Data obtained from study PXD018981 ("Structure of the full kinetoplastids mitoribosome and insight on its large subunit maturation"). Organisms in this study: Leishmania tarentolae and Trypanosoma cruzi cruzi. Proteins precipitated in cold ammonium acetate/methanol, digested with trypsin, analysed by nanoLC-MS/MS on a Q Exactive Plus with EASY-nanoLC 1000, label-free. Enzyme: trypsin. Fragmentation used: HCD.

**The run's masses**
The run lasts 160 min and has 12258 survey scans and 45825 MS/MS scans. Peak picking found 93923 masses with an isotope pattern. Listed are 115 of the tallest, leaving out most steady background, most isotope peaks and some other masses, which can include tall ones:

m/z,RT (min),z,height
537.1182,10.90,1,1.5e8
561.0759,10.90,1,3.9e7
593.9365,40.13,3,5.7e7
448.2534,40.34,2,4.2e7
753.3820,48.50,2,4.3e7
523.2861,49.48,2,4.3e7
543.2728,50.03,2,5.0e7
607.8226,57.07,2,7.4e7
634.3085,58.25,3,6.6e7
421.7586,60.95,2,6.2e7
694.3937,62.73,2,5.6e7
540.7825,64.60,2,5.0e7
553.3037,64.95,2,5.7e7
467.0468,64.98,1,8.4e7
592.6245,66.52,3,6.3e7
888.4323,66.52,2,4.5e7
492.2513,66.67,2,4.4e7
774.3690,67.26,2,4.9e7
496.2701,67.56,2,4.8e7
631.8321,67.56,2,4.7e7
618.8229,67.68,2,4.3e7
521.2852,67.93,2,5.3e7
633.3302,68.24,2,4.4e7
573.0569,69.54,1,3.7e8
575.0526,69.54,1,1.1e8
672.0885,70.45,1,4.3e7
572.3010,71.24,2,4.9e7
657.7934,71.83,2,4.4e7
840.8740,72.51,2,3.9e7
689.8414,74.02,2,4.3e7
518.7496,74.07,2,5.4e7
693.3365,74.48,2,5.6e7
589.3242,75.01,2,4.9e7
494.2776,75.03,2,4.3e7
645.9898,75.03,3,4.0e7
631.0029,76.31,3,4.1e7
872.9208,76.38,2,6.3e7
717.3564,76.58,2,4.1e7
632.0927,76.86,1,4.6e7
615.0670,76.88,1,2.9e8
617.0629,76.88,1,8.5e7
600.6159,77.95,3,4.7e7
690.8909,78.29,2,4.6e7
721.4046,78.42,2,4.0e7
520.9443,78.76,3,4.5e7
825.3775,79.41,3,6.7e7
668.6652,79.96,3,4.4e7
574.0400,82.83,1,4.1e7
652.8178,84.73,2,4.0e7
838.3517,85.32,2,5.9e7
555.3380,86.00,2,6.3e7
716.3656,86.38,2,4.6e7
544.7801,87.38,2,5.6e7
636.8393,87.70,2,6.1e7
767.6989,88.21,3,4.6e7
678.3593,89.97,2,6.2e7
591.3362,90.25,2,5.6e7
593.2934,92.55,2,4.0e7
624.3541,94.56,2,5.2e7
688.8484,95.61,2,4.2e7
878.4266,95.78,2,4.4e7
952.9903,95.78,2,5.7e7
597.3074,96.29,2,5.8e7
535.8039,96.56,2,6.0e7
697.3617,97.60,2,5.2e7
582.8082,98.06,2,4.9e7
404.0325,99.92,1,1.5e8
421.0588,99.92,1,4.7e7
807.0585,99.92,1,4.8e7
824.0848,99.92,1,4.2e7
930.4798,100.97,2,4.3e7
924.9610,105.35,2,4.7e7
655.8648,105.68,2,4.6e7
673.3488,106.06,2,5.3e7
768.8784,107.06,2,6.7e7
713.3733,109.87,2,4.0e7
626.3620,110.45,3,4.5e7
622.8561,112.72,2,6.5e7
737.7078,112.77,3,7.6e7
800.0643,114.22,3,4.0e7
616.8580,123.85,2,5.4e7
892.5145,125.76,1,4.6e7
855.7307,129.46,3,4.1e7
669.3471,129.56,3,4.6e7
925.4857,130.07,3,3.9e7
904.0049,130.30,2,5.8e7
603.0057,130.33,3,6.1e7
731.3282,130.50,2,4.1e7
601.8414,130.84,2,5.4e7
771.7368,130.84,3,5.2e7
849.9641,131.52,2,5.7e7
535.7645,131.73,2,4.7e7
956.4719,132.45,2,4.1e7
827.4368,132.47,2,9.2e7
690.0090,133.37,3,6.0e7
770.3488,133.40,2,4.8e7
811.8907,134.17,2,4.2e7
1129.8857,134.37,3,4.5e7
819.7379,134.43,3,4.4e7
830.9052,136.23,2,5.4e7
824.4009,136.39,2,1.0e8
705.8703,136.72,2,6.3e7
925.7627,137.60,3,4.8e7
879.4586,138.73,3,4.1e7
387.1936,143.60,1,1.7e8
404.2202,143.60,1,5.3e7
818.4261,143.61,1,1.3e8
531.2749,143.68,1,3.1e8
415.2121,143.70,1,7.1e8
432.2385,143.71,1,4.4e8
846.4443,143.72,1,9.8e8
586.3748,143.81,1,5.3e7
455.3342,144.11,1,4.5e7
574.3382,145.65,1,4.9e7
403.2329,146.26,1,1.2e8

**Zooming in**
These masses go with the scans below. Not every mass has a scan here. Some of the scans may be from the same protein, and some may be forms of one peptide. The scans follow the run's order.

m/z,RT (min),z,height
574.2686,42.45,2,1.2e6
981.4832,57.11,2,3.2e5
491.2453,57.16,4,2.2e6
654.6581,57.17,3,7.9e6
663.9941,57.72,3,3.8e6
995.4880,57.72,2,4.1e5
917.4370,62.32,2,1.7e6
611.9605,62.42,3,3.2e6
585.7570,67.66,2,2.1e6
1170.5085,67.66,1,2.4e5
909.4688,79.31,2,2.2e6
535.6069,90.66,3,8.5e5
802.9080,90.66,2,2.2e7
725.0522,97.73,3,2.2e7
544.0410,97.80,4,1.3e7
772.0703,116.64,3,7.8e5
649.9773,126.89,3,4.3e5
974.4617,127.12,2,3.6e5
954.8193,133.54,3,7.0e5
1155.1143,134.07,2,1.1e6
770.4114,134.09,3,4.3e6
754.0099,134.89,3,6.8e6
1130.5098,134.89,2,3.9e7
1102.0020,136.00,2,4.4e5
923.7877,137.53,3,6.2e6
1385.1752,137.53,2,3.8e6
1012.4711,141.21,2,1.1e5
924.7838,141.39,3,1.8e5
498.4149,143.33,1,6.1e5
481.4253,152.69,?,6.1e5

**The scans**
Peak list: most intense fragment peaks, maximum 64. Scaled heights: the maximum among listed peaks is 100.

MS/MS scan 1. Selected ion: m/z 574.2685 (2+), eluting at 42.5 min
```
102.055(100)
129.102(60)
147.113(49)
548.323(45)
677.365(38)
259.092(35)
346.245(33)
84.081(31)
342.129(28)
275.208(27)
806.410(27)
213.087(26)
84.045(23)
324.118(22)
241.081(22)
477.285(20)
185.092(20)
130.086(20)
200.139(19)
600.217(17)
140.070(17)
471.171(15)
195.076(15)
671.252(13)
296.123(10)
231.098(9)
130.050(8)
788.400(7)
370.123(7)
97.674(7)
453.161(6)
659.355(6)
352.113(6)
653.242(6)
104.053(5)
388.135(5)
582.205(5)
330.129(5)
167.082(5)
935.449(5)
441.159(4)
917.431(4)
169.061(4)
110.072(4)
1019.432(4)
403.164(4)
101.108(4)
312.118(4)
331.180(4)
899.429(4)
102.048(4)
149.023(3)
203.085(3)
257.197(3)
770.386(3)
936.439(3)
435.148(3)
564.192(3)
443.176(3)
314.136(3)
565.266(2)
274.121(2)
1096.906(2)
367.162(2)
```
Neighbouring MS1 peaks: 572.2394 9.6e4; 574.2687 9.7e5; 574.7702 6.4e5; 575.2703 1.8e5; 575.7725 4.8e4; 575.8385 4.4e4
Fragment matches: 84.05 [a(1)], 84.08 [imm. K-NH3], 101.11 [imm. K], 102.06 [imm. E], 104.05 [imm. M], 129.10 [y(1)-H2O], 130.09 [y(1)-NH3], 147.11 [y(1)], 185.09 [a(2)], 195.08 [b(2)-H2O], 200.14 [int(AK)], 203.09 [int(AM)], 213.09 [b(2)], 231.10 [int(TE)], 241.08 [int(EE-H2O)], 257.20 [y(2)-H2O], 259.09 [int(EE)], 274.12 [int(AMA)], 275.21 [y(2)], 312.12 [int(EEA-H2O)], 314.14 [a(3)], 324.12 [b(3)-H2O], 330.13 [int(EEA)], 331.18 [int(MAK)], 342.13 [b(3)], 346.25 [y(3)], 370.12 [int(EEE-H2O)], 388.14 [int(EEE)], 403.16 [int(EAMA)], 443.18 [a(4)], 453.16 [b(4)-H2O], 471.17 [b(4)], 477.29 [y(4)], 548.32 [y(5)], 565.27 [prec-H2O 2+], 582.21 [b(5)-H2O], 600.22 [b(5)], 653.24 [b(6)-H2O], 659.36 [y(6)-H2O], 671.25 [b(6)], 677.37 [y(6)], 788.40 [y(7)-H2O], 806.41 [y(7)], 917.43 [y(8)-H2O], 935.45 [y(8)]
Top hit: [-17.0265]-QTEEEAMAKK
Reliability: 0.99
Source protein: Uncharacterized protein (LtaPh_1612200, A0A640KCQ4)

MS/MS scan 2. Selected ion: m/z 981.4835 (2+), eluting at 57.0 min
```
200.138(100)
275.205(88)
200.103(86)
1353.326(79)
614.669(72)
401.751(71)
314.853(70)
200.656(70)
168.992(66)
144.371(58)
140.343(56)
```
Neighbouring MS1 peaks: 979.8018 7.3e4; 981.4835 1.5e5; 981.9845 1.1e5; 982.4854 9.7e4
Fragment matches: 200.10 [b(2)], 275.21 [y(2)]
Top hit: AQLEAERQTEEEAMAKK
Reliability: 0.60
Source protein: Uncharacterized protein (LtaPh_1612200, A0A640KCQ4), if the peptide is right

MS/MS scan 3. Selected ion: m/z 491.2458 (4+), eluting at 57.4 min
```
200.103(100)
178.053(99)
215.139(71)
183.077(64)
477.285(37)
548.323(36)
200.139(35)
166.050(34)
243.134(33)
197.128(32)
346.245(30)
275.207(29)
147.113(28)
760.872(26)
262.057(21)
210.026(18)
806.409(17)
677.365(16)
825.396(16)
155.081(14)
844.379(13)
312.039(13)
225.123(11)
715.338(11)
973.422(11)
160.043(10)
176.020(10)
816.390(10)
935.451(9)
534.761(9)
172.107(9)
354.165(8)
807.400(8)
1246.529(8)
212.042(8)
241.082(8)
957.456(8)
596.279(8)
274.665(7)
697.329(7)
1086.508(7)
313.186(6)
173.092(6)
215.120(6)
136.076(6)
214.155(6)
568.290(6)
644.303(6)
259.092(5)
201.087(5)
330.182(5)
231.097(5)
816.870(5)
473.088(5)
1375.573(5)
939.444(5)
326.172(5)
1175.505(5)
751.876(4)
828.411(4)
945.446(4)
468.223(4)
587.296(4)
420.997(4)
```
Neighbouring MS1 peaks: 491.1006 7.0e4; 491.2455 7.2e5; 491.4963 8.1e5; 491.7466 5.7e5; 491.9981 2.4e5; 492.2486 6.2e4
Compared with scan 1, the neutral mass is about 814.43 Da heavier. The peaks in common include that scan's y(1), y(2), y(3), y(4), y(5), y(6), y(7) and y(8).
Fragment matches: 147.11 [y(1)], 172.11 [a(2)], 173.09 [int(EA-CO)], 183.08 [b(2)-NH3], 200.10 [b(2)], 200.14 [int(AK)], 201.09 [int(EA)], 215.14 [int(LE-CO)], 225.12 [int(LE-H2O)], 231.10 [int(TE)], 241.08 [int(EE-H2O)], 243.13 [int(LE)], 259.09 [int(EE)], 274.67 [y(5) 2+], 275.21 [y(2)], 313.19 [b(3)], 330.18 [y(6)-H2O 2+], 346.25 [y(3)], 477.29 [y(4)], 548.32 [y(5)], 677.37 [y(6)], 760.87 [y(13) 2+], 806.41 [y(7)], 816.39 [y(14)-H2O 2+], 825.40 [y(14) 2+], 844.38 [b(15) 2+], 935.45 [y(8)]
Top hit: AQLEAERQTEEEAMAKK
Reliability: 0.99
Source protein: Uncharacterized protein (LtaPh_1612200, A0A640KCQ4)

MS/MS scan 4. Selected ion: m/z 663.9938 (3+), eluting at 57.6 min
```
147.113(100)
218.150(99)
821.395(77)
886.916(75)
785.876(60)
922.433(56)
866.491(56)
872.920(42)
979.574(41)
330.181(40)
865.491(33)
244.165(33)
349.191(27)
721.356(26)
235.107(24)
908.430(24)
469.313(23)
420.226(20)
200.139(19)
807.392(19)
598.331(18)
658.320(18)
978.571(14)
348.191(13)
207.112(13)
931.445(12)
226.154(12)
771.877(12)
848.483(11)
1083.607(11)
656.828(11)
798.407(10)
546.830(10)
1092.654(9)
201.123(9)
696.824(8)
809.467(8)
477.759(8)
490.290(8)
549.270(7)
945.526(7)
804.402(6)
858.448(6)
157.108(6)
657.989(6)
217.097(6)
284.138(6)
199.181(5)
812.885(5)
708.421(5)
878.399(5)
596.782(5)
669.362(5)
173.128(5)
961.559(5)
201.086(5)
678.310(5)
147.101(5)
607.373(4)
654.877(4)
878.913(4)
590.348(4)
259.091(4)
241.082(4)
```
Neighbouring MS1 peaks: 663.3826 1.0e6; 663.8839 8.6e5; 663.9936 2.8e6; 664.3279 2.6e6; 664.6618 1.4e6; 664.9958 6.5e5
Fragment matches: 147.11 [y(1)], 200.14 [y(2)-H2O], 201.09 [int(EA)], 201.12 [y(2)-NH3], 218.15 [y(2)], 241.08 [int(EE-H2O)], 259.09 [int(EE)], 349.19 [y(3)], 420.23 [y(4)], 477.76 [b(8) 2+], 549.27 [y(5)], 596.78 [y(10) 2+], 598.33 [b(5)], 656.83 [b(11) 2+], 657.99 [prec-H2O 3+], 658.32 [prec-NH3 3+], 669.36 [b(6)], 678.31 [y(6)], 696.82 [y(12) 2+], 721.36 [b(12) 2+], 785.88 [b(13) 2+], 798.41 [b(7)], 812.89 [b(14)-NH3 2+], 821.40 [b(14) 2+], 872.92 [y(15)-H2O 2+], 878.40 [b(15)-NH3 2+], 886.92 [b(15) 2+], 908.43 [y(16)-H2O 2+], 922.43 [b(16) 2+]
Top hit: RAQLEAERQTEEEAMAK
Reliability: 0.99
Source protein: Uncharacterized protein (LtaPh_1612200, A0A640KCQ4)

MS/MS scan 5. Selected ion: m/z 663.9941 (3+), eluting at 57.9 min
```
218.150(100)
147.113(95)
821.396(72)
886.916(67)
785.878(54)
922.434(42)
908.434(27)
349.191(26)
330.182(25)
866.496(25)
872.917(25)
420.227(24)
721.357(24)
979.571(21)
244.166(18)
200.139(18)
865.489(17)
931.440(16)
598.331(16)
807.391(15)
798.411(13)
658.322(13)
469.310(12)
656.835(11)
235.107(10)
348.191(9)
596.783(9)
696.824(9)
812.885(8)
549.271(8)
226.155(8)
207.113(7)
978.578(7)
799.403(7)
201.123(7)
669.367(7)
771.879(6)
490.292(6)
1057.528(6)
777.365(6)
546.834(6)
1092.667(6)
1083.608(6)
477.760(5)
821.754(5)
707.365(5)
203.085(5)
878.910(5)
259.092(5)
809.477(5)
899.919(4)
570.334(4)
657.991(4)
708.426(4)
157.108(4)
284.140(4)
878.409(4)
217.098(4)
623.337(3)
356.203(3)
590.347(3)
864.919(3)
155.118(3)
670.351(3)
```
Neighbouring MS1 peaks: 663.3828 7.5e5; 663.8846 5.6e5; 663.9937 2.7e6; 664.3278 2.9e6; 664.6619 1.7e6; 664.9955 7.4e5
Same precursor as scan 4 and at about the same time. Shared peaks include scan 4's b(16) 2+, y(1), y(2), y(3), y(4), y(5), y(10) 2+ and y(12) 2+.
Fragment matches: 147.11 [y(1)], 200.14 [y(2)-H2O], 201.12 [y(2)-NH3], 203.09 [int(AM)], 218.15 [y(2)], 259.09 [int(EE)], 349.19 [y(3)], 356.20 [b(3)], 420.23 [y(4)], 477.76 [b(8) 2+], 549.27 [y(5)], 570.33 [a(5)], 596.78 [y(10) 2+], 598.33 [b(5)], 656.84 [b(11) 2+], 657.99 [prec-H2O 3+], 658.32 [prec-NH3 3+], 669.37 [b(6)], 696.82 [y(12) 2+], 721.36 [b(12) 2+], 777.37 [b(13)-NH3 2+], 785.88 [b(13) 2+], 798.41 [b(7)], 812.89 [b(14)-NH3 2+], 821.40 [b(14) 2+], 872.92 [y(15)-H2O 2+], 878.41 [b(15)-NH3 2+], 878.91 [b(15)-NH3 2+ isotope], 886.92 [b(15) 2+], 908.43 [y(16)-H2O 2+], 922.43 [b(16) 2+]
Top hit: RAQLEAERQTEEEAMAK
Reliability: 0.99
Source protein: Uncharacterized protein (LtaPh_1612200, A0A640KCQ4)

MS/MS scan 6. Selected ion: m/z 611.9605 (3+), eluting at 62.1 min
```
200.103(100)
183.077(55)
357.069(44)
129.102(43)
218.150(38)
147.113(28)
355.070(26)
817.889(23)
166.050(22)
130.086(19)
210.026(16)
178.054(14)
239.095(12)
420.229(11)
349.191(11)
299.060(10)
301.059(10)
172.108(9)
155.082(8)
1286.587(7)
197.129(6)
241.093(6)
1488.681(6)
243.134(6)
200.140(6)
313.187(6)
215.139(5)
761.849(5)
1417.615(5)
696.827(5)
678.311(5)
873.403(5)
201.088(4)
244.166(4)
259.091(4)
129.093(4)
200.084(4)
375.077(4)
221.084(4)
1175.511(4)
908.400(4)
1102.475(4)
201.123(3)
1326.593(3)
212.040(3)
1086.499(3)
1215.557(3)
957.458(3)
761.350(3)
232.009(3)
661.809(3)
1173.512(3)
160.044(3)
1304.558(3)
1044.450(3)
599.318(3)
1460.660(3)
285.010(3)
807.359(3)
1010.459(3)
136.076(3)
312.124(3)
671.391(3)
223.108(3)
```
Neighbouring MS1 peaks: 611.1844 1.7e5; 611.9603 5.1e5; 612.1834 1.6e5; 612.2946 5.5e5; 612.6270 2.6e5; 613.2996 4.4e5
Compared with scan 3, the neutral mass is about 128.09 Da lighter. Recurring here: scan 3's b(2), b(3) and y(1). Shifted by that mass: that scan's y(3) to 218.15 (y(2) here), y(4) to 349.19 (y(3) here), y(5) to 420.23 (y(4) here), y(7) to 678.31 (y(6) here), y(8) to 807.36 (y(7) here).
Fragment matches: 129.10 [y(1)-H2O], 130.09 [y(1)-NH3], 147.11 [y(1)], 172.11 [a(2)], 183.08 [b(2)-NH3], 200.10 [b(2)], 200.14 [y(2)-H2O], 201.09 [int(EA)], 201.12 [y(2)-NH3], 215.14 [int(LE-CO)], 218.15 [y(2)], 243.13 [int(LE)], 259.09 [int(EE)], 313.19 [b(3)], 349.19 [y(3)], 420.23 [y(4)], 678.31 [y(6)], 696.83 [y(12) 2+], 761.35 [y(13) 2+], 761.85 [y(13) 2+ isotope], 807.36 [y(7)], 817.89 [y(14) 2+], 873.40 [y(15)-NH3 2+], 908.40 [y(8)]
Top hit: AQLEAERQTEEEAMAK
Reliability: 0.99
Source protein: Uncharacterized protein (LtaPh_1612200, A0A640KCQ4)

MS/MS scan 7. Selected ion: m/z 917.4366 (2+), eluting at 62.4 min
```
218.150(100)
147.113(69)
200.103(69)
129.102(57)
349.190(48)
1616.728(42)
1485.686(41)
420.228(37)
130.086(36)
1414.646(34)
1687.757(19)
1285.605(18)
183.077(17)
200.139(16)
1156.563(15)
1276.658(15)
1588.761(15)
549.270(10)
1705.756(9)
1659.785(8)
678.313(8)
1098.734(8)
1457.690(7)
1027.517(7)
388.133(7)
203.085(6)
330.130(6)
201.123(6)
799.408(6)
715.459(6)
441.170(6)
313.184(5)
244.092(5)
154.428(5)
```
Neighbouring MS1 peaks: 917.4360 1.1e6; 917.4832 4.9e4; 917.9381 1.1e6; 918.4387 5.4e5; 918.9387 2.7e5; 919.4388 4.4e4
The same neutral mass as scan 6, at another charge and at about the same time. Recurring here: that scan's b(2), b(3), y(1), y(2), y(3), y(4) and y(6).
Fragment matches: 129.10 [y(1)-H2O], 130.09 [y(1)-NH3], 147.11 [y(1)], 183.08 [b(2)-NH3], 200.10 [b(2)], 200.14 [y(2)-H2O], 201.12 [y(2)-NH3], 203.09 [int(AM)], 218.15 [y(2)], 313.18 [b(3)], 330.13 [int(EAE)], 349.19 [y(3)], 388.13 [int(EEE)], 420.23 [y(4)], 549.27 [y(5)], 678.31 [y(6)], 1027.52 [b(9)], 1156.56 [b(10)], 1285.61 [b(11)], 1414.65 [b(12)], 1457.69 [a(13)], 1485.69 [b(13)], 1616.73 [b(14)], 1687.76 [b(15)]
Top hit: AQLEAERQTEEEAMAK
Reliability: 0.99
Source protein: Uncharacterized protein (LtaPh_1612200, A0A640KCQ4)

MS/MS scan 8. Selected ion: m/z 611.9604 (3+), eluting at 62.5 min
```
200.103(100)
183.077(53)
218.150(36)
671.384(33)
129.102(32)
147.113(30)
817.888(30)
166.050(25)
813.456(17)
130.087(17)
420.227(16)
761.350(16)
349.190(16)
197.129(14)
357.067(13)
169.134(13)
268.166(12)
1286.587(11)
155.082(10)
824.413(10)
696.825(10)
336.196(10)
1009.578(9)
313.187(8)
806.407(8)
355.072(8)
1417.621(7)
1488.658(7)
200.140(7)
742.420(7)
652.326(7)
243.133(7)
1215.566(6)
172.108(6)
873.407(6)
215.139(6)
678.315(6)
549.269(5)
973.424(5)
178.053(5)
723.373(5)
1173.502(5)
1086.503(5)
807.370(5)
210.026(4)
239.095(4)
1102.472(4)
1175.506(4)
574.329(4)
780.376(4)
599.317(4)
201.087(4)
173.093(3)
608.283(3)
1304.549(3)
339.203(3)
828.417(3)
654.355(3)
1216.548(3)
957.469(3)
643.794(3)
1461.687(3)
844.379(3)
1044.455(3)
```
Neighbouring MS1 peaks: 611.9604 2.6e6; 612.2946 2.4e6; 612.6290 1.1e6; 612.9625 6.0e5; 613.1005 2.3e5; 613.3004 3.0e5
The same precursor as scan 6 and at about the same time. Recurring here: that scan's y(1), y(2), y(3), y(4), y(6), y(12) 2+, y(13) 2+ and y(14) 2+.
Fragment matches: 129.10 [y(1)-H2O], 130.09 [y(1)-NH3], 147.11 [y(1)], 172.11 [a(2)], 173.09 [int(EA-CO)], 183.08 [b(2)-NH3], 200.10 [b(2)], 200.14 [y(2)-H2O], 201.09 [int(EA)], 215.14 [int(LE-CO)], 218.15 [y(2)], 243.13 [int(LE)], 313.19 [b(3)], 349.19 [y(3)], 420.23 [y(4)], 549.27 [y(5)], 678.32 [y(6)], 696.83 [y(12) 2+], 761.35 [y(13) 2+], 817.89 [y(14) 2+], 844.38 [b(15) 2+], 873.41 [y(15)-NH3 2+]
Top hit: AQLEAERQTEEEAMAK
Reliability: 0.99
Source protein: Uncharacterized protein (LtaPh_1612200, A0A640KCQ4)

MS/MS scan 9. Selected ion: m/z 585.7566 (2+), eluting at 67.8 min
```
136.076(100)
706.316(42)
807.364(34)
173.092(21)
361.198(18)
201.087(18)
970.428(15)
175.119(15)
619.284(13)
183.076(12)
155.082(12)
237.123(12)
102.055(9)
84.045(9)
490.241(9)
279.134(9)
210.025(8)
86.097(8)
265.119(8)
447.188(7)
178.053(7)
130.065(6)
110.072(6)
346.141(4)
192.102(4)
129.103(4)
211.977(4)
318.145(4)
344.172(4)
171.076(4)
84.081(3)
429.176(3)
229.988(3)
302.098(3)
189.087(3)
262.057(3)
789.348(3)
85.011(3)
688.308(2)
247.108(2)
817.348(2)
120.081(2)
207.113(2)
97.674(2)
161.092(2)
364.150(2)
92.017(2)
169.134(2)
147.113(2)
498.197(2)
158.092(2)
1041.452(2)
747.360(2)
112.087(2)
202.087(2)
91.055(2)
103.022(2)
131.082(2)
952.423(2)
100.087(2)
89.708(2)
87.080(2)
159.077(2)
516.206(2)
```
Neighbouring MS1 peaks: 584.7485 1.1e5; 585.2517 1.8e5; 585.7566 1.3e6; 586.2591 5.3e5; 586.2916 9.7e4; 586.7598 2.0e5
Fragment matches: 84.05 [imm. E-H2O], 102.06 [a(1)], 112.09 [imm. R-NH3], 136.08 [imm. Y], 158.09 [y(1)-NH3], 161.09 [int(TS-CO)], 171.08 [int(TS-H2O)], 173.09 [a(2)], 175.12 [y(1)], 183.08 [b(2)-H2O], 189.09 [int(TS)], 201.09 [b(2)], 237.12 [int(YT-CO)], 247.11 [int(YT-H2O)], 265.12 [int(YT)], 344.17 [y(2)-NH3], 346.14 [b(3)-H2O], 361.20 [y(2)], 364.15 [b(3)], 447.19 [b(4)-H2O], 490.24 [y(3)], 619.28 [y(4)], 688.31 [y(5)-H2O], 706.32 [y(5)], 789.35 [y(6)-H2O], 807.36 [y(6)], 952.42 [y(7)-H2O], 970.43 [y(7)]
Top hit: EAYTSEEWR
Reliability: 0.99
Source protein: Uncharacterized protein (LtaPh_1612200, A0A640KCQ4)

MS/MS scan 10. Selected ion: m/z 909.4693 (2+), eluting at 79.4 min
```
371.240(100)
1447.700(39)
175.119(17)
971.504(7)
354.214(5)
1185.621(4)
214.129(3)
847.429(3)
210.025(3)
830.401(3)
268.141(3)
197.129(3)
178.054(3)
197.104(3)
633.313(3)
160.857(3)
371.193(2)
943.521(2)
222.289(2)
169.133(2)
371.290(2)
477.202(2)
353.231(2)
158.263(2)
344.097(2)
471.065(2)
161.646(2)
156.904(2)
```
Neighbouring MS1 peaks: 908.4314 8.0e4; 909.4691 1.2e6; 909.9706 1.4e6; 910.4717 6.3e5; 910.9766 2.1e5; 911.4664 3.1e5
Fragment matches: 169.13 [int(VP-CO)], 175.12 [y(1)], 197.10 [b(2)-NH3], 197.13 [int(VP)], 214.13 [b(2)], 268.14 [b(3)-NH3], 353.23 [y(3)-H2O], 354.21 [y(3)-NH3], 371.24 [y(3)], 633.31 [b(6)], 830.40 [y(7)-NH3], 847.43 [y(7)], 971.50 [b(10)], 1185.62 [y(11)], 1447.70 [b(14)]
Top hit: GRAYANPAAVPYTDPVR
Reliability: 0.90
Source protein: Uncharacterized protein (LtaPh_1612200, A0A640KCQ4)

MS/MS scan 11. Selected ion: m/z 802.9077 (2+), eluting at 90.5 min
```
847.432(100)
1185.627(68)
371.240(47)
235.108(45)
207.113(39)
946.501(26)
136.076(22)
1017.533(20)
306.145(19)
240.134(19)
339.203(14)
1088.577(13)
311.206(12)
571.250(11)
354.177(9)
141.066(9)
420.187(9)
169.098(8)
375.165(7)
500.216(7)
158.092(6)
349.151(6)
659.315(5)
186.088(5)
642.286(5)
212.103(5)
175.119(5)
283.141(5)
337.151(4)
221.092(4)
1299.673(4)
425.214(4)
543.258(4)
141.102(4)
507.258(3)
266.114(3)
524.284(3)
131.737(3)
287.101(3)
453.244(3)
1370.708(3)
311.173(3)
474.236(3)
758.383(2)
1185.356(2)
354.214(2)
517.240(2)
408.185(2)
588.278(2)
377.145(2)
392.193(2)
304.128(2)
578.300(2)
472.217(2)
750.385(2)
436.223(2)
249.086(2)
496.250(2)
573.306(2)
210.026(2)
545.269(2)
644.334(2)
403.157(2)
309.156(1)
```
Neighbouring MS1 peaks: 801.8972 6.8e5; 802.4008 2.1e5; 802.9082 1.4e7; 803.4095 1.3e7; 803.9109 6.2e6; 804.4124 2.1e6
Compared with scan 10, this peptide measures about 213.12 Da lighter. The peaks in common include scan 10's y(1), y(3), y(7) and y(11). Moved by the same mass: scan 10's b(6) to 420.19 (b(4) here), b(10) to 758.38 (b(8) here).
Fragment matches: 136.08 [imm. Y], 141.10 [int(PA-CO)], 158.09 [y(1)-NH3], 169.10 [int(PA)], 175.12 [y(1)], 186.09 [int(AN)], 207.11 [a(2)], 212.10 [int(NP)], 235.11 [b(2)], 240.13 [int(PAA)], 283.14 [int(ANP)], 306.15 [b(3)], 339.20 [int(PAAV)], 349.15 [int(YAN)], 354.18 [int(ANPA)], 354.21 [y(3)-NH3], 371.24 [y(3)], 392.19 [a(4)], 403.16 [b(4)-NH3], 420.19 [b(4)], 500.22 [b(5)-NH3], 517.24 [b(5)], 571.25 [b(6)-NH3], 588.28 [b(6)], 642.29 [b(7)-NH3], 659.32 [b(7)], 750.39 [y(6)], 758.38 [b(8)], 847.43 [y(7)], 946.50 [y(8)], 1017.53 [y(9)], 1088.58 [y(10)], 1185.63 [y(11)], 1299.67 [y(12)], 1370.71 [y(13)]
Top hit: AYANPAAVPYTDPVR
Reliability: 0.99
Source protein: Uncharacterized protein (LtaPh_1612200, A0A640KCQ4)

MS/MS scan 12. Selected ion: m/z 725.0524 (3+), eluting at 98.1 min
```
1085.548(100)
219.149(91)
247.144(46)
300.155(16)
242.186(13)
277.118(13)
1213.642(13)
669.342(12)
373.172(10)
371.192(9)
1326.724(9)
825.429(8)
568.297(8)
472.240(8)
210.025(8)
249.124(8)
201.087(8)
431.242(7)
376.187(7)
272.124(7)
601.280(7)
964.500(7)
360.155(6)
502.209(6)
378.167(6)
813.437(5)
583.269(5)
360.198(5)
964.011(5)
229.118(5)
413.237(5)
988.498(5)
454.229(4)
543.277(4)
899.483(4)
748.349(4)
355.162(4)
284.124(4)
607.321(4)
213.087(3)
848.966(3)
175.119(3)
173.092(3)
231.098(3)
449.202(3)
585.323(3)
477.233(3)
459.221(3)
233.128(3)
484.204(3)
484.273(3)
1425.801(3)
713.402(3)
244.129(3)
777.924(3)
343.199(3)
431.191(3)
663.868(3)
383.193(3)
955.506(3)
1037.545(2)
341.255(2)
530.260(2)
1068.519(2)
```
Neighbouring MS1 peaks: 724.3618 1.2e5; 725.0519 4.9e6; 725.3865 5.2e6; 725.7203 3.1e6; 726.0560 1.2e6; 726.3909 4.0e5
Fragment matches: 173.09 [int(TA)], 175.12 [y(1)], 201.09 [int(AE)], 213.09 [int(ET-H2O)], 219.15 [a(2)], 229.12 [int(EV)], 231.10 [int(ET)], 242.19 [int(LK)], 244.13 [int(TAA)], 247.14 [b(2)], 249.12 [int(FE-CO)], 272.12 [int(AAE)], 277.12 [int(FE)], 300.16 [int(AEV)], 341.26 [int(VLK)], 360.16 [int(FET-H2O)], 360.20 [y(3)], 371.19 [int(AAEV)], 373.17 [int(ETAA)], 376.19 [b(3)], 378.17 [int(FET)], 413.24 [int(AEVL)], 431.24 [y(4)], 449.20 [int(FETA)], 459.22 [b(4)-H2O], 477.23 [b(4)], 530.26 [b(5)-H2O], 543.28 [y(10) 2+], 568.30 [y(5)], 607.32 [y(11) 2+], 663.87 [y(12) 2+], 669.34 [y(6)], 713.40 [y(13) 2+], 748.35 [b(7)], 777.92 [y(14) 2+], 813.44 [y(15) 2+], 825.43 [y(8)], 848.97 [y(16) 2+], 899.48 [y(17) 2+], 955.51 [y(18)-NH3 2+], 964.01 [y(18) 2+], 988.50 [y(9)], 1037.55 [y(19) 2+], 1068.52 [y(10)-NH3], 1085.55 [y(10)], 1213.64 [y(11)], 1326.72 [y(12)], 1425.80 [y(13)]
Top hit: VFETAAEVLKPYGVTHAGQR
Reliability: 0.99
Source protein: Uncharacterized protein (LtaPh_1612200, A0A640KCQ4)

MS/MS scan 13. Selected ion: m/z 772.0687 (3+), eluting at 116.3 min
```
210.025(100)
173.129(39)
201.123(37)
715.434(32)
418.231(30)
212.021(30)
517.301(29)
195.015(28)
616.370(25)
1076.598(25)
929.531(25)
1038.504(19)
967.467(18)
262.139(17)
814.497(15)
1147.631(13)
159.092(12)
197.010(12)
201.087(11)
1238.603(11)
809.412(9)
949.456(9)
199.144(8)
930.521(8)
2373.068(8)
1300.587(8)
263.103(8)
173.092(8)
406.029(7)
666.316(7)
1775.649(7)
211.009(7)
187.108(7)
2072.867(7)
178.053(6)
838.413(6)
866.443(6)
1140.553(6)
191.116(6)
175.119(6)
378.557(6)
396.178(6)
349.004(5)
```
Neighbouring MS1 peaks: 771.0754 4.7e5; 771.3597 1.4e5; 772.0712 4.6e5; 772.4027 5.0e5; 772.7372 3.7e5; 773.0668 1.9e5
Fragment matches: 173.09 [int(TA)], 173.13 [a(2)], 199.14 [int(VV)], 201.09 [int(AE)], 201.12 [b(2)], 262.14 [y(2)], 263.10 [int(FD)], 418.23 [y(4)], 517.30 [y(5)], 616.37 [y(6)], 666.32 [int(PREPEG)], 715.43 [y(7)], 809.41 [b(7)], 814.50 [y(8)], 866.44 [b(8)], 929.53 [y(9)], 949.46 [b(9)-H2O], 967.47 [b(9)], 1038.50 [b(10)], 1076.60 [y(10)], 1147.63 [y(11)], 1238.60 [b(12)]
Top hit: VTPREPEGTAEAFDVVVVGVDK
Reliability: 0.99
Source protein: Uncharacterized protein (LtaPh_1612200, A0A640KCQ4)

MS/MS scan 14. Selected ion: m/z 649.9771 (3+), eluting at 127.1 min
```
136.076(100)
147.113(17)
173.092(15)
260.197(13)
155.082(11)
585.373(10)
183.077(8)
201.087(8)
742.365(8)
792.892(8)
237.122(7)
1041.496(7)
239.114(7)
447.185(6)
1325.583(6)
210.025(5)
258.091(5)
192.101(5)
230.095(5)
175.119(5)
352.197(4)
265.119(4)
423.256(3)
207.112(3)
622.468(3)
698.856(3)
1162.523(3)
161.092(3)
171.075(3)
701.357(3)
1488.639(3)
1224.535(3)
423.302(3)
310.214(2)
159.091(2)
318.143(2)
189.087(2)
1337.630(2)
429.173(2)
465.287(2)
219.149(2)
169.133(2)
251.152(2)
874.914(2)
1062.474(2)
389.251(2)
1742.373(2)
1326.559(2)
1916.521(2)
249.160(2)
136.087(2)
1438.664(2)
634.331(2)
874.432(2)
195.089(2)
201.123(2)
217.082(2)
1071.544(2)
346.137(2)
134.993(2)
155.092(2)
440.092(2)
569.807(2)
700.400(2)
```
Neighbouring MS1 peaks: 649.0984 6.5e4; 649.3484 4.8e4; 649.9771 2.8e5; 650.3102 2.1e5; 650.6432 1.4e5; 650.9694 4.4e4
Fragment matches: 136.08 [imm. Y], 147.11 [y(1)], 159.09 [imm. W], 161.09 [int(TS-CO)], 171.08 [int(TS-H2O)], 173.09 [a(2)], 183.08 [b(2)-H2O], 189.09 [int(TS)], 201.09 [b(2)], 217.08 [int(SE)], 237.12 [int(YT-CO)], 260.20 [y(2)], 265.12 [int(YT)], 346.14 [b(3)-H2O], 423.26 [y(3)], 447.19 [b(4)-H2O], 569.81 [y(8) 2+], 634.33 [y(9) 2+], 698.86 [y(10) 2+], 742.37 [y(11) 2+], 792.89 [y(12) 2+], 874.43 [y(13) 2+]
Top hit: EAYTSEEWREMLYLK
Reliability: 0.99
Source protein: Uncharacterized protein (LtaPh_1612200, A0A640KCQ4)

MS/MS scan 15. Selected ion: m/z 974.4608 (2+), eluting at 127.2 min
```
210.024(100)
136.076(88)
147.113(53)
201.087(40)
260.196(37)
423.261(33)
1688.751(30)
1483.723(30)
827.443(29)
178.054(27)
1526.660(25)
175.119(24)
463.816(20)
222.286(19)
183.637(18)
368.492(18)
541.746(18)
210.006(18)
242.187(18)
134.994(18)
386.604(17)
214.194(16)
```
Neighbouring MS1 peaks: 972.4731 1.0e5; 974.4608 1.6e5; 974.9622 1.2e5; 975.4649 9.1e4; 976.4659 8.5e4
Same neutral mass as scan 14, at another charge and at about the same time. Shared peaks include that scan's b(2), y(1), y(2) and y(3).
Fragment matches: 136.08 [imm. Y], 147.11 [y(1)], 201.09 [b(2)], 242.19 [y(2)-H2O], 260.20 [y(2)], 423.26 [y(3)], 1483.72 [y(11)]
Top hit: EAYTSEEWREMLYLK
Reliability: 0.90
Source protein: Uncharacterized protein (LtaPh_1612200, A0A640KCQ4)

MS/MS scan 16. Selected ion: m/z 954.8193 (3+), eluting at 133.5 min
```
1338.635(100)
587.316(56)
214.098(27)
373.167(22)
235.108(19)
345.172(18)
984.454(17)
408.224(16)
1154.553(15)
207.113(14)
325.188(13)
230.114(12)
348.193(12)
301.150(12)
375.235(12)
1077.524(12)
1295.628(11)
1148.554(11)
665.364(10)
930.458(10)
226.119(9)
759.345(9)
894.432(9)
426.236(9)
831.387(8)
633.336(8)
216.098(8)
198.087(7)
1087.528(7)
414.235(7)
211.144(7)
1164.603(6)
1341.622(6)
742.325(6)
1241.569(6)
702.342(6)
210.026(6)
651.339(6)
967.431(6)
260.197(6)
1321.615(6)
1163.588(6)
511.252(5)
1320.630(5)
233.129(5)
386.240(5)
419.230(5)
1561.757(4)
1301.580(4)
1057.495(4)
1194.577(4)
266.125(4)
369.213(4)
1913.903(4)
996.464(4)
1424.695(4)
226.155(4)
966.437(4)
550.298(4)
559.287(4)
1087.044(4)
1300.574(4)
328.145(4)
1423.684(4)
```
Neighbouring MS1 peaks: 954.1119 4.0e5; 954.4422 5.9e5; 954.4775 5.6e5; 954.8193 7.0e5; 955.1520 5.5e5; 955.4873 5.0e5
Fragment matches: 207.11 [a(2)], 235.11 [b(2)], 260.20 [y(2)], 348.19 [b(3)], 419.23 [b(4)], 559.29 [b(6)-H2O], 1087.04 [y(17) 2+], 1163.59 [y(19)-NH3 2+]
Top hit: SFLATGLPKEAYTSEEWREMLYLK
Reliability: 0.60
Source protein: Uncharacterized protein (LtaPh_1612200, A0A640KCQ4), if the peptide is right

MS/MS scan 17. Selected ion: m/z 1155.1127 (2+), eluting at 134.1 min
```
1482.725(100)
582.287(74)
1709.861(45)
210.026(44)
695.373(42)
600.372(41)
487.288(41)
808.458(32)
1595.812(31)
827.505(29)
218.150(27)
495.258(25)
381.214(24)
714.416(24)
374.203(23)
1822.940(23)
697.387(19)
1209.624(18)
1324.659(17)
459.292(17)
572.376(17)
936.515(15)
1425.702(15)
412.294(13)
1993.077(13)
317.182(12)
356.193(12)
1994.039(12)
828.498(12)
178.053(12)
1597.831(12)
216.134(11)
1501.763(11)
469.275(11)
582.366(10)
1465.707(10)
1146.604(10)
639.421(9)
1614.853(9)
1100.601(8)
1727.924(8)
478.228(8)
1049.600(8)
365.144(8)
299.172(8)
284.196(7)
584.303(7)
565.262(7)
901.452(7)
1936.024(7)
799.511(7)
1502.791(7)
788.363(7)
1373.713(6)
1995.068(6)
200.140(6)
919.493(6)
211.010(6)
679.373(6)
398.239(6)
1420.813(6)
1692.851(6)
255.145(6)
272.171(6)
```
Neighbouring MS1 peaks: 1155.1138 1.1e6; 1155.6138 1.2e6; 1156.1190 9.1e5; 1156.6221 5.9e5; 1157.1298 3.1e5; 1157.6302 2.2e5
Fragment matches: 200.14 [y(2)-H2O], 216.13 [int(SK)], 218.15 [y(2)], 284.20 [int(GLL)], 299.17 [b(3)-H2O], 317.18 [b(3)], 356.19 [b(4)-H2O], 365.14 [int(SNY)], 374.20 [b(4)], 381.21 [y(3)], 398.24 [int(GLLN)], 412.29 [int(KGLL)], 459.29 [a(5)], 469.28 [b(5)-H2O], 478.23 [y(4)-NH3], 487.29 [b(5)], 495.26 [y(4)], 565.26 [y(5)-NH3], 572.38 [a(6)], 582.29 [y(5)], 582.37 [b(6)-H2O], 600.37 [b(6)], 695.37 [y(6)], 697.39 [b(7)-NH3], 714.42 [b(7)], 808.46 [y(7)], 827.51 [b(8)], 919.49 [y(8)-NH3], 936.52 [y(8)], 1049.60 [y(9)], 1100.60 [b(11)], 1146.60 [prec-NH3 2+], 1209.62 [y(10)], 1324.66 [y(11)], 1373.71 [b(13)], 1425.70 [y(12)], 1465.71 [y(13)-NH3], 1482.73 [y(13)], 1501.76 [b(14)], 1595.81 [y(14)], 1597.83 [b(15)-NH3], 1614.85 [b(15)], 1709.86 [y(15)], 1727.92 [b(16)], 1822.94 [y(16)], 1936.02 [y(17)]
Top hit: TSKGLLNLGTDC[+57.0215]LQLLSNYAK
Reliability: 0.99
Source protein: Uncharacterized protein (LtaPh_1612200, A0A640KCQ4)

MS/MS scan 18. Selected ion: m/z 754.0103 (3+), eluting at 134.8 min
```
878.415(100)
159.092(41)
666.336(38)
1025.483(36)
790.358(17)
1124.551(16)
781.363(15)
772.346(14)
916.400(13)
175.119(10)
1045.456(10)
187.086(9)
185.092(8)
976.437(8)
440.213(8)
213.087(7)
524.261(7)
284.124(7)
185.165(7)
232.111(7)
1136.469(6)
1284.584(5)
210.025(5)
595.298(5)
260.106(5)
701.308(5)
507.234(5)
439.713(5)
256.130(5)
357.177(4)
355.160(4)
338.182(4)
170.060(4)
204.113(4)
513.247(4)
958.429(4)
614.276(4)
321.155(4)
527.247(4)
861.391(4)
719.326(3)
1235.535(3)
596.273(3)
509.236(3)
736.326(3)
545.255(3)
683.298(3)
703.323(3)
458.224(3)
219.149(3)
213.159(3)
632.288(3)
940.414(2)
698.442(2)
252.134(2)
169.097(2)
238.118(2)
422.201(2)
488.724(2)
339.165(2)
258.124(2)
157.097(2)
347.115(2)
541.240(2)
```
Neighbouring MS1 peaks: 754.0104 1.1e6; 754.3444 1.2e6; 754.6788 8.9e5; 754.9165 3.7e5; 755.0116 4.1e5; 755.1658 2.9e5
Fragment matches: 157.10 [a(2)], 159.09 [imm. W], 169.10 [int(PA)], 175.12 [y(1)], 185.09 [b(2)], 213.09 [int(PD)], 232.11 [int(C[+57.0215]V-CO)], 238.12 [b(3)-H2O], 256.13 [b(3)], 258.12 [int(AW)], 260.11 [int(C[+57.0215]V)], 284.12 [int(PDA)], 321.16 [y(2)-NH3], 338.18 [y(2)], 339.17 [b(4)-H2O], 347.12 [int(WC[+57.0215])], 355.16 [int(PDAA)], 357.18 [b(4)], 439.71 [y(7) 2+], 440.21 [b(5)-H2O], 458.22 [b(5)], 507.23 [y(3)-NH3], 513.25 [y(8) 2+], 524.26 [y(3)], 527.25 [b(6)-H2O], 541.24 [int(PDAAW)], 545.26 [b(6)], 595.30 [y(4)], 614.28 [b(7)-H2O], 632.29 [b(7)], 666.34 [y(5)], 701.31 [b(8)-H2O], 719.33 [b(8)], 772.35 [b(9)-H2O], 781.36 [y(6)], 790.36 [b(9)], 861.39 [y(7)-NH3], 878.42 [y(7)], 958.43 [b(10)-H2O], 976.44 [b(10)], 1025.48 [y(8)], 1124.55 [y(9)], 1136.47 [b(11)], 1235.54 [b(12)], 1284.58 [y(10)]
Top hit: SPATTSSSAWC[+57.0215]VFPDAAWYR
Reliability: 0.99
Source protein: Uncharacterized protein (LtaPh_1612200, A0A640KCQ4)

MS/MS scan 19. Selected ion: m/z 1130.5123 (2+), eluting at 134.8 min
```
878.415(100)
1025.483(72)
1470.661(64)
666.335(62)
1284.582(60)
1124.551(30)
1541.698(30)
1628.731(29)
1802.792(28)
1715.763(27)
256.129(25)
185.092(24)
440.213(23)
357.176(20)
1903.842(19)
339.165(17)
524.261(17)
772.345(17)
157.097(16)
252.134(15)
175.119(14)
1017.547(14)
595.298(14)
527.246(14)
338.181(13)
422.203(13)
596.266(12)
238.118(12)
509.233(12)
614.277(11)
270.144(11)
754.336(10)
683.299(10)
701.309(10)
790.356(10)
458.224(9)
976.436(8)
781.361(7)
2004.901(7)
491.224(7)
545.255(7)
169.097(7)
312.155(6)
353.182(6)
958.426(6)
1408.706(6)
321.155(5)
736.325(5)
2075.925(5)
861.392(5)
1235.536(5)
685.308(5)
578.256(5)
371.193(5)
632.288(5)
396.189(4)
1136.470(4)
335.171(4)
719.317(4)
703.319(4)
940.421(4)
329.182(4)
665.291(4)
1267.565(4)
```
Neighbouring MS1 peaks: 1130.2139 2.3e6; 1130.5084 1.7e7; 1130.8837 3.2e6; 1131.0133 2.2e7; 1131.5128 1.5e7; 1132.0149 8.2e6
The same neutral mass as scan 18, in a different charge state and at about the same time. Recurring here: that scan's y(3), y(4), y(5), y(6), y(7), y(8), y(9) and y(10).
Fragment matches: 157.10 [a(2)], 169.10 [int(PA)], 175.12 [y(1)], 185.09 [b(2)], 238.12 [b(3)-H2O], 252.13 [int(PAT-H2O)], 256.13 [b(3)], 270.14 [int(PAT)], 321.16 [y(2)-NH3], 329.18 [a(4)], 338.18 [y(2)], 339.17 [b(4)-H2O], 357.18 [b(4)], 371.19 [int(PATT)], 440.21 [b(5)-H2O], 458.22 [b(5)], 524.26 [y(3)], 527.25 [b(6)-H2O], 545.26 [b(6)], 595.30 [y(4)], 614.28 [b(7)-H2O], 632.29 [b(7)], 666.34 [y(5)], 701.31 [b(8)-H2O], 719.32 [b(8)], 772.35 [b(9)-H2O], 781.36 [y(6)], 790.36 [b(9)], 861.39 [y(7)-NH3], 878.42 [y(7)], 958.43 [b(10)-H2O], 976.44 [b(10)], 1025.48 [y(8)], 1124.55 [y(9)], 1136.47 [b(11)], 1235.54 [b(12)], 1267.57 [y(10)-NH3], 1284.58 [y(10)], 1470.66 [y(11)], 1541.70 [y(12)], 1628.73 [y(13)], 1715.76 [y(14)], 1802.79 [y(15)], 1903.84 [y(16)], 2004.90 [y(17)], 2075.93 [y(18)]
Top hit: SPATTSSSAWC[+57.0215]VFPDAAWYR
Reliability: 0.99
Source protein: Uncharacterized protein (LtaPh_1612200, A0A640KCQ4)

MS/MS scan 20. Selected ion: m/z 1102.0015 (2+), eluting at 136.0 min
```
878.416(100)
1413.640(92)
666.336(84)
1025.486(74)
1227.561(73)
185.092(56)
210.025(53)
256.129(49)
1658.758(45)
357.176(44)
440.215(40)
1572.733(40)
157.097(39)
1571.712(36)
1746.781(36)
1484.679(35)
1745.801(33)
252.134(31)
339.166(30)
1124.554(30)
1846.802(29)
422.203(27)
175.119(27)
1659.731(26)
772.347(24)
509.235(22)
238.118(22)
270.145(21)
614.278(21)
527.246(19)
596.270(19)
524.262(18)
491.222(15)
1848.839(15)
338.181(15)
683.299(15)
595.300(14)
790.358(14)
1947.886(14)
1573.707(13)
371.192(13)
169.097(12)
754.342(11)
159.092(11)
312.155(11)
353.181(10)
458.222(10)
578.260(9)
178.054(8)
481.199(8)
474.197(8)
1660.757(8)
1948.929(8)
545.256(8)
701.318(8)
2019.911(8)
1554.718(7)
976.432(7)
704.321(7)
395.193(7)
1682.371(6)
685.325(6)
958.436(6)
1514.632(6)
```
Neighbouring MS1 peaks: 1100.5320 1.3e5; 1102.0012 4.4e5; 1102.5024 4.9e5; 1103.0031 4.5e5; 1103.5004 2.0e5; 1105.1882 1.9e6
Relative to scan 18, the neutral mass is about 57.02 Da lighter. Shared peaks include that scan's y(1), y(2), y(3), y(4), y(5), y(7), y(8) and y(9). Shifted by that mass: scan 18's y(10) to 1227.56.
Fragment matches: 157.10 [a(2)], 159.09 [imm. W], 169.10 [int(PA)], 175.12 [y(1)], 185.09 [b(2)], 238.12 [b(3)-H2O], 252.13 [int(PAT-H2O)], 256.13 [b(3)], 270.15 [int(PAT)], 338.18 [y(2)], 339.17 [b(4)-H2O], 357.18 [b(4)], 371.19 [int(PATT)], 440.22 [b(5)-H2O], 458.22 [b(5)], 524.26 [y(3)], 527.25 [b(6)-H2O], 545.26 [b(6)], 595.30 [y(4)], 614.28 [y(10) 2+], 666.34 [y(5)], 772.35 [b(9)-H2O], 790.36 [b(9)], 878.42 [y(7)], 976.43 [b(10)], 1025.49 [y(8)], 1124.55 [y(9)], 1227.56 [y(10)], 1413.64 [y(11)], 1484.68 [y(12)], 1571.71 [y(13)], 1947.89 [y(17)]
Top hit: SPATTSSSAWCVFPDAAWYR
Reliability: 0.99
Source protein: Uncharacterized protein (LtaPh_1612200, A0A640KCQ4)

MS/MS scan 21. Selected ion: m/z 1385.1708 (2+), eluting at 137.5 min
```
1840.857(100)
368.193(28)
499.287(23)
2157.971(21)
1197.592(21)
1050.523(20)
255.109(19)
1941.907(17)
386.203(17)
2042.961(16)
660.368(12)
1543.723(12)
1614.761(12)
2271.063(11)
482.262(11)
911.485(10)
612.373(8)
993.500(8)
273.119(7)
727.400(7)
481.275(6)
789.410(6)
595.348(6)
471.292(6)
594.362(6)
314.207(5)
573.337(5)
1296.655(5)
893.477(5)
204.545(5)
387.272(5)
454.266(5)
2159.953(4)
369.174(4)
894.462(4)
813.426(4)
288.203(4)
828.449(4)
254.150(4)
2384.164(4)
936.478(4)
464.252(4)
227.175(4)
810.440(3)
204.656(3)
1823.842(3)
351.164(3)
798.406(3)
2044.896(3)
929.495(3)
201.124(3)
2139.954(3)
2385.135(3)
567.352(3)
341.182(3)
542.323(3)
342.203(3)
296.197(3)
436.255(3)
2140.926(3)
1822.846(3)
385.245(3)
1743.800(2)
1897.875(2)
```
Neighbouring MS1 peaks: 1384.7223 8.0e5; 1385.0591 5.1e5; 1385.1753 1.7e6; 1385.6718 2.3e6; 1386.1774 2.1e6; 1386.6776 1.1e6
Fragment matches: 201.12 [int(SL)], 227.18 [int(LL)], 255.11 [b(3)-H2O], 273.12 [b(3)], 288.20 [y(2)], 296.20 [int(SLL-H2O)], 314.21 [int(SLL)], 342.20 [int(LLD)], 368.19 [b(4)-H2O], 369.17 [b(4)-NH3], 385.25 [int(ASLL)], 386.20 [b(4)], 387.27 [y(3)], 471.29 [a(5)], 481.28 [b(5)-H2O], 482.26 [b(5)-NH3], 499.29 [b(5)], 573.34 [y(5)], 594.36 [b(6)-H2O], 595.35 [b(6)-NH3], 612.37 [b(6)], 660.37 [y(6)], 727.40 [b(7)], 789.41 [y(7)], 810.44 [b(8)-H2O], 828.45 [b(8)], 911.49 [b(9)-H2O], 929.50 [b(9)], 936.48 [y(8)], 993.50 [y(9)], 1050.52 [y(10)], 1197.59 [y(11)], 1296.66 [y(12)], 1543.72 [y(14)], 1614.76 [y(15)], 1743.80 [y(16)], 1822.85 [y(17)-H2O], 1823.84 [y(17)-NH3], 1840.86 [y(17)], 1941.91 [y(18)], 2042.96 [y(19)], 2139.95 [y(20)-H2O], 2157.97 [y(20)], 2271.06 [y(21)], 2384.16 [y(22)]
Top hit: NASLLLDTTPEAC[+57.0215]SVFGGFESGEVLR
Reliability: 0.99
Source protein: Uncharacterized protein (LtaPh_1612200, A0A640KCQ4)

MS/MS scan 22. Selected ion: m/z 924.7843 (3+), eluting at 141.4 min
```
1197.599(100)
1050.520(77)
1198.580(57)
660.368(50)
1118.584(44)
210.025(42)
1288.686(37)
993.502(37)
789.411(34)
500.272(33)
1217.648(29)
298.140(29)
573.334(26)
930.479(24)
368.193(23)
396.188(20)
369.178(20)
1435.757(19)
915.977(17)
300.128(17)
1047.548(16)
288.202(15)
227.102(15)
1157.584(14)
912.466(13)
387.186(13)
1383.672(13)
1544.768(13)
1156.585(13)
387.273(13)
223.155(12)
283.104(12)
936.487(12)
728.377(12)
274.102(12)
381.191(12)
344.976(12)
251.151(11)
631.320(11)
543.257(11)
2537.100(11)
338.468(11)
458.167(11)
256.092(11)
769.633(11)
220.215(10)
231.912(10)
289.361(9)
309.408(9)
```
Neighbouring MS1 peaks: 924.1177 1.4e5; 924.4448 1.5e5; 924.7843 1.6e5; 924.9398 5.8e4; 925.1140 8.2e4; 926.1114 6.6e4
Fragment matches: 227.10 [int(PE)], 256.09 [b(3)-H2O], 274.10 [b(3)], 288.20 [y(2)], 298.14 [int(PEA)], 369.18 [b(4)-H2O], 387.19 [b(4)], 387.27 [y(3)], 458.17 [int(PEAC[+57.0215])], 500.27 [b(5)], 573.33 [y(5)], 660.37 [y(6)], 728.38 [b(7)], 789.41 [y(7)], 912.47 [b(9)-H2O], 930.48 [b(9)], 936.49 [y(8)], 993.50 [y(9)], 1050.52 [y(10)], 1156.59 [b(11)], 1157.58 [b(11) isotope], 1197.60 [y(11)], 1383.67 [y(13)]
Top hit: N[+0.9840]ASLLLDTTPEAC[+57.0215]SVFGGFESGEVLR via the M+2 peak
Reliability: 0.90
Source protein: Uncharacterized protein (LtaPh_1612200, A0A640KCQ4)

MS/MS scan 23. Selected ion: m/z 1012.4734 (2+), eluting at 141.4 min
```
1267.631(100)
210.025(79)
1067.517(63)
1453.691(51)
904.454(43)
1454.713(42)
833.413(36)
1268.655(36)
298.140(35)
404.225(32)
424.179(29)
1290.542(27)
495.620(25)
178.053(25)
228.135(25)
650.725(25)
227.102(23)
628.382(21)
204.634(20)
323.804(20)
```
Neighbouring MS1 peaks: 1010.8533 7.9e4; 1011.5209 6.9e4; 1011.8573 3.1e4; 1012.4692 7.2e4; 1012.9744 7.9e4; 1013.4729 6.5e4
Fragment matches: 227.10 [int(PE)], 228.14 [int(VQ)], 298.14 [int(PEA)], 404.23 [y(4)], 424.18 [b(5)-H2O], 833.41 [y(8)], 904.45 [y(9)], 1067.52 [y(10)], 1267.63 [y(12)], 1453.69 [y(13)]
Top hit: SGPEAEWSLYAVQSDAASR
Reliability: 0.90
Source protein: Uncharacterized protein (LtaPh_1612200, A0A640KCQ4)

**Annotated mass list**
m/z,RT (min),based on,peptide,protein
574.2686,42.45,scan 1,[-17.0265]-QTEEEAMAKK,Uncharacterized protein (A0A640KCQ4)
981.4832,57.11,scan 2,AQLEAERQTEEEAMAKK (uncertain),"Uncharacterized protein (A0A640KCQ4), if the peptide is right"
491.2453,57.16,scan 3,AQLEAERQTEEEAMAKK,Uncharacterized protein (A0A640KCQ4)
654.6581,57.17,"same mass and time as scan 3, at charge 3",AQLEAERQTEEEAMAKK,Uncharacterized protein (A0A640KCQ4)
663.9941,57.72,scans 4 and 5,RAQLEAERQTEEEAMAK,Uncharacterized protein (A0A640KCQ4)
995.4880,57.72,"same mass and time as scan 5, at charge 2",RAQLEAERQTEEEAMAK,Uncharacterized protein (A0A640KCQ4)
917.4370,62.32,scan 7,AQLEAERQTEEEAMAK,Uncharacterized protein (A0A640KCQ4)
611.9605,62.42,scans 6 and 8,AQLEAERQTEEEAMAK,Uncharacterized protein (A0A640KCQ4)
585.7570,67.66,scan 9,EAYTSEEWR,Uncharacterized protein (A0A640KCQ4)
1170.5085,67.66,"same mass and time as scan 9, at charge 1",EAYTSEEWR,Uncharacterized protein (A0A640KCQ4)
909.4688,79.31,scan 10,GRAYANPAAVPYTDPVR,Uncharacterized protein (A0A640KCQ4)
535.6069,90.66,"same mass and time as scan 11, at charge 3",AYANPAAVPYTDPVR,Uncharacterized protein (A0A640KCQ4)
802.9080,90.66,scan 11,AYANPAAVPYTDPVR,Uncharacterized protein (A0A640KCQ4)
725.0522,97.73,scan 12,VFETAAEVLKPYGVTHAGQR,Uncharacterized protein (A0A640KCQ4)
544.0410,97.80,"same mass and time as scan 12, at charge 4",VFETAAEVLKPYGVTHAGQR,Uncharacterized protein (A0A640KCQ4)
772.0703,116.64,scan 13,VTPREPEGTAEAFDVVVVGVDK,Uncharacterized protein (A0A640KCQ4)
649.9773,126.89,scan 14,EAYTSEEWREMLYLK,Uncharacterized protein (A0A640KCQ4)
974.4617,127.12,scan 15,EAYTSEEWREMLYLK,Uncharacterized protein (A0A640KCQ4)
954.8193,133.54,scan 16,SFLATGLPKEAYTSEEWREMLYLK (uncertain),"Uncharacterized protein (A0A640KCQ4), if the peptide is right"
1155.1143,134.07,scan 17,TSKGLLNLGTDC[+57.0215]LQLLSNYAK,Uncharacterized protein (A0A640KCQ4)
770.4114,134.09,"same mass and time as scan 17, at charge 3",TSKGLLNLGTDC[+57.0215]LQLLSNYAK,Uncharacterized protein (A0A640KCQ4)
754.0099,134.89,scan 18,SPATTSSSAWC[+57.0215]VFPDAAWYR,Uncharacterized protein (A0A640KCQ4)
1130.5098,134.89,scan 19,SPATTSSSAWC[+57.0215]VFPDAAWYR,Uncharacterized protein (A0A640KCQ4)
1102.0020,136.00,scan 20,SPATTSSSAWCVFPDAAWYR,Uncharacterized protein (A0A640KCQ4)
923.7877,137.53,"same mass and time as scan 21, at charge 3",NASLLLDTTPEAC[+57.0215]SVFGGFESGEVLR,Uncharacterized protein (A0A640KCQ4)
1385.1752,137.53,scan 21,NASLLLDTTPEAC[+57.0215]SVFGGFESGEVLR,Uncharacterized protein (A0A640KCQ4)
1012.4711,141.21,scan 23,SGPEAEWSLYAVQSDAASR,Uncharacterized protein (A0A640KCQ4)
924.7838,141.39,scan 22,N[+0.9840]ASLLLDTTPEAC[+57.0215]SVFGGFESGEVLR via the M+2 peak,Uncharacterized protein (A0A640KCQ4)
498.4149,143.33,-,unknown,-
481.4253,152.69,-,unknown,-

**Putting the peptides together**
- Scans 1, 3, 4, 5, 6, 7, 8, 9, 10, 11, 12, 13, 14, 15, 17, 18, 19, 20, 21, 22 and 23: 14 peptides of Uncharacterized protein (LtaPh_1612200, A0A640KCQ4). These scans cover residues 531-545, 555-572, 577-616 and 621-725 of its 1813 residues. Scans 2 and 16 may belong here too.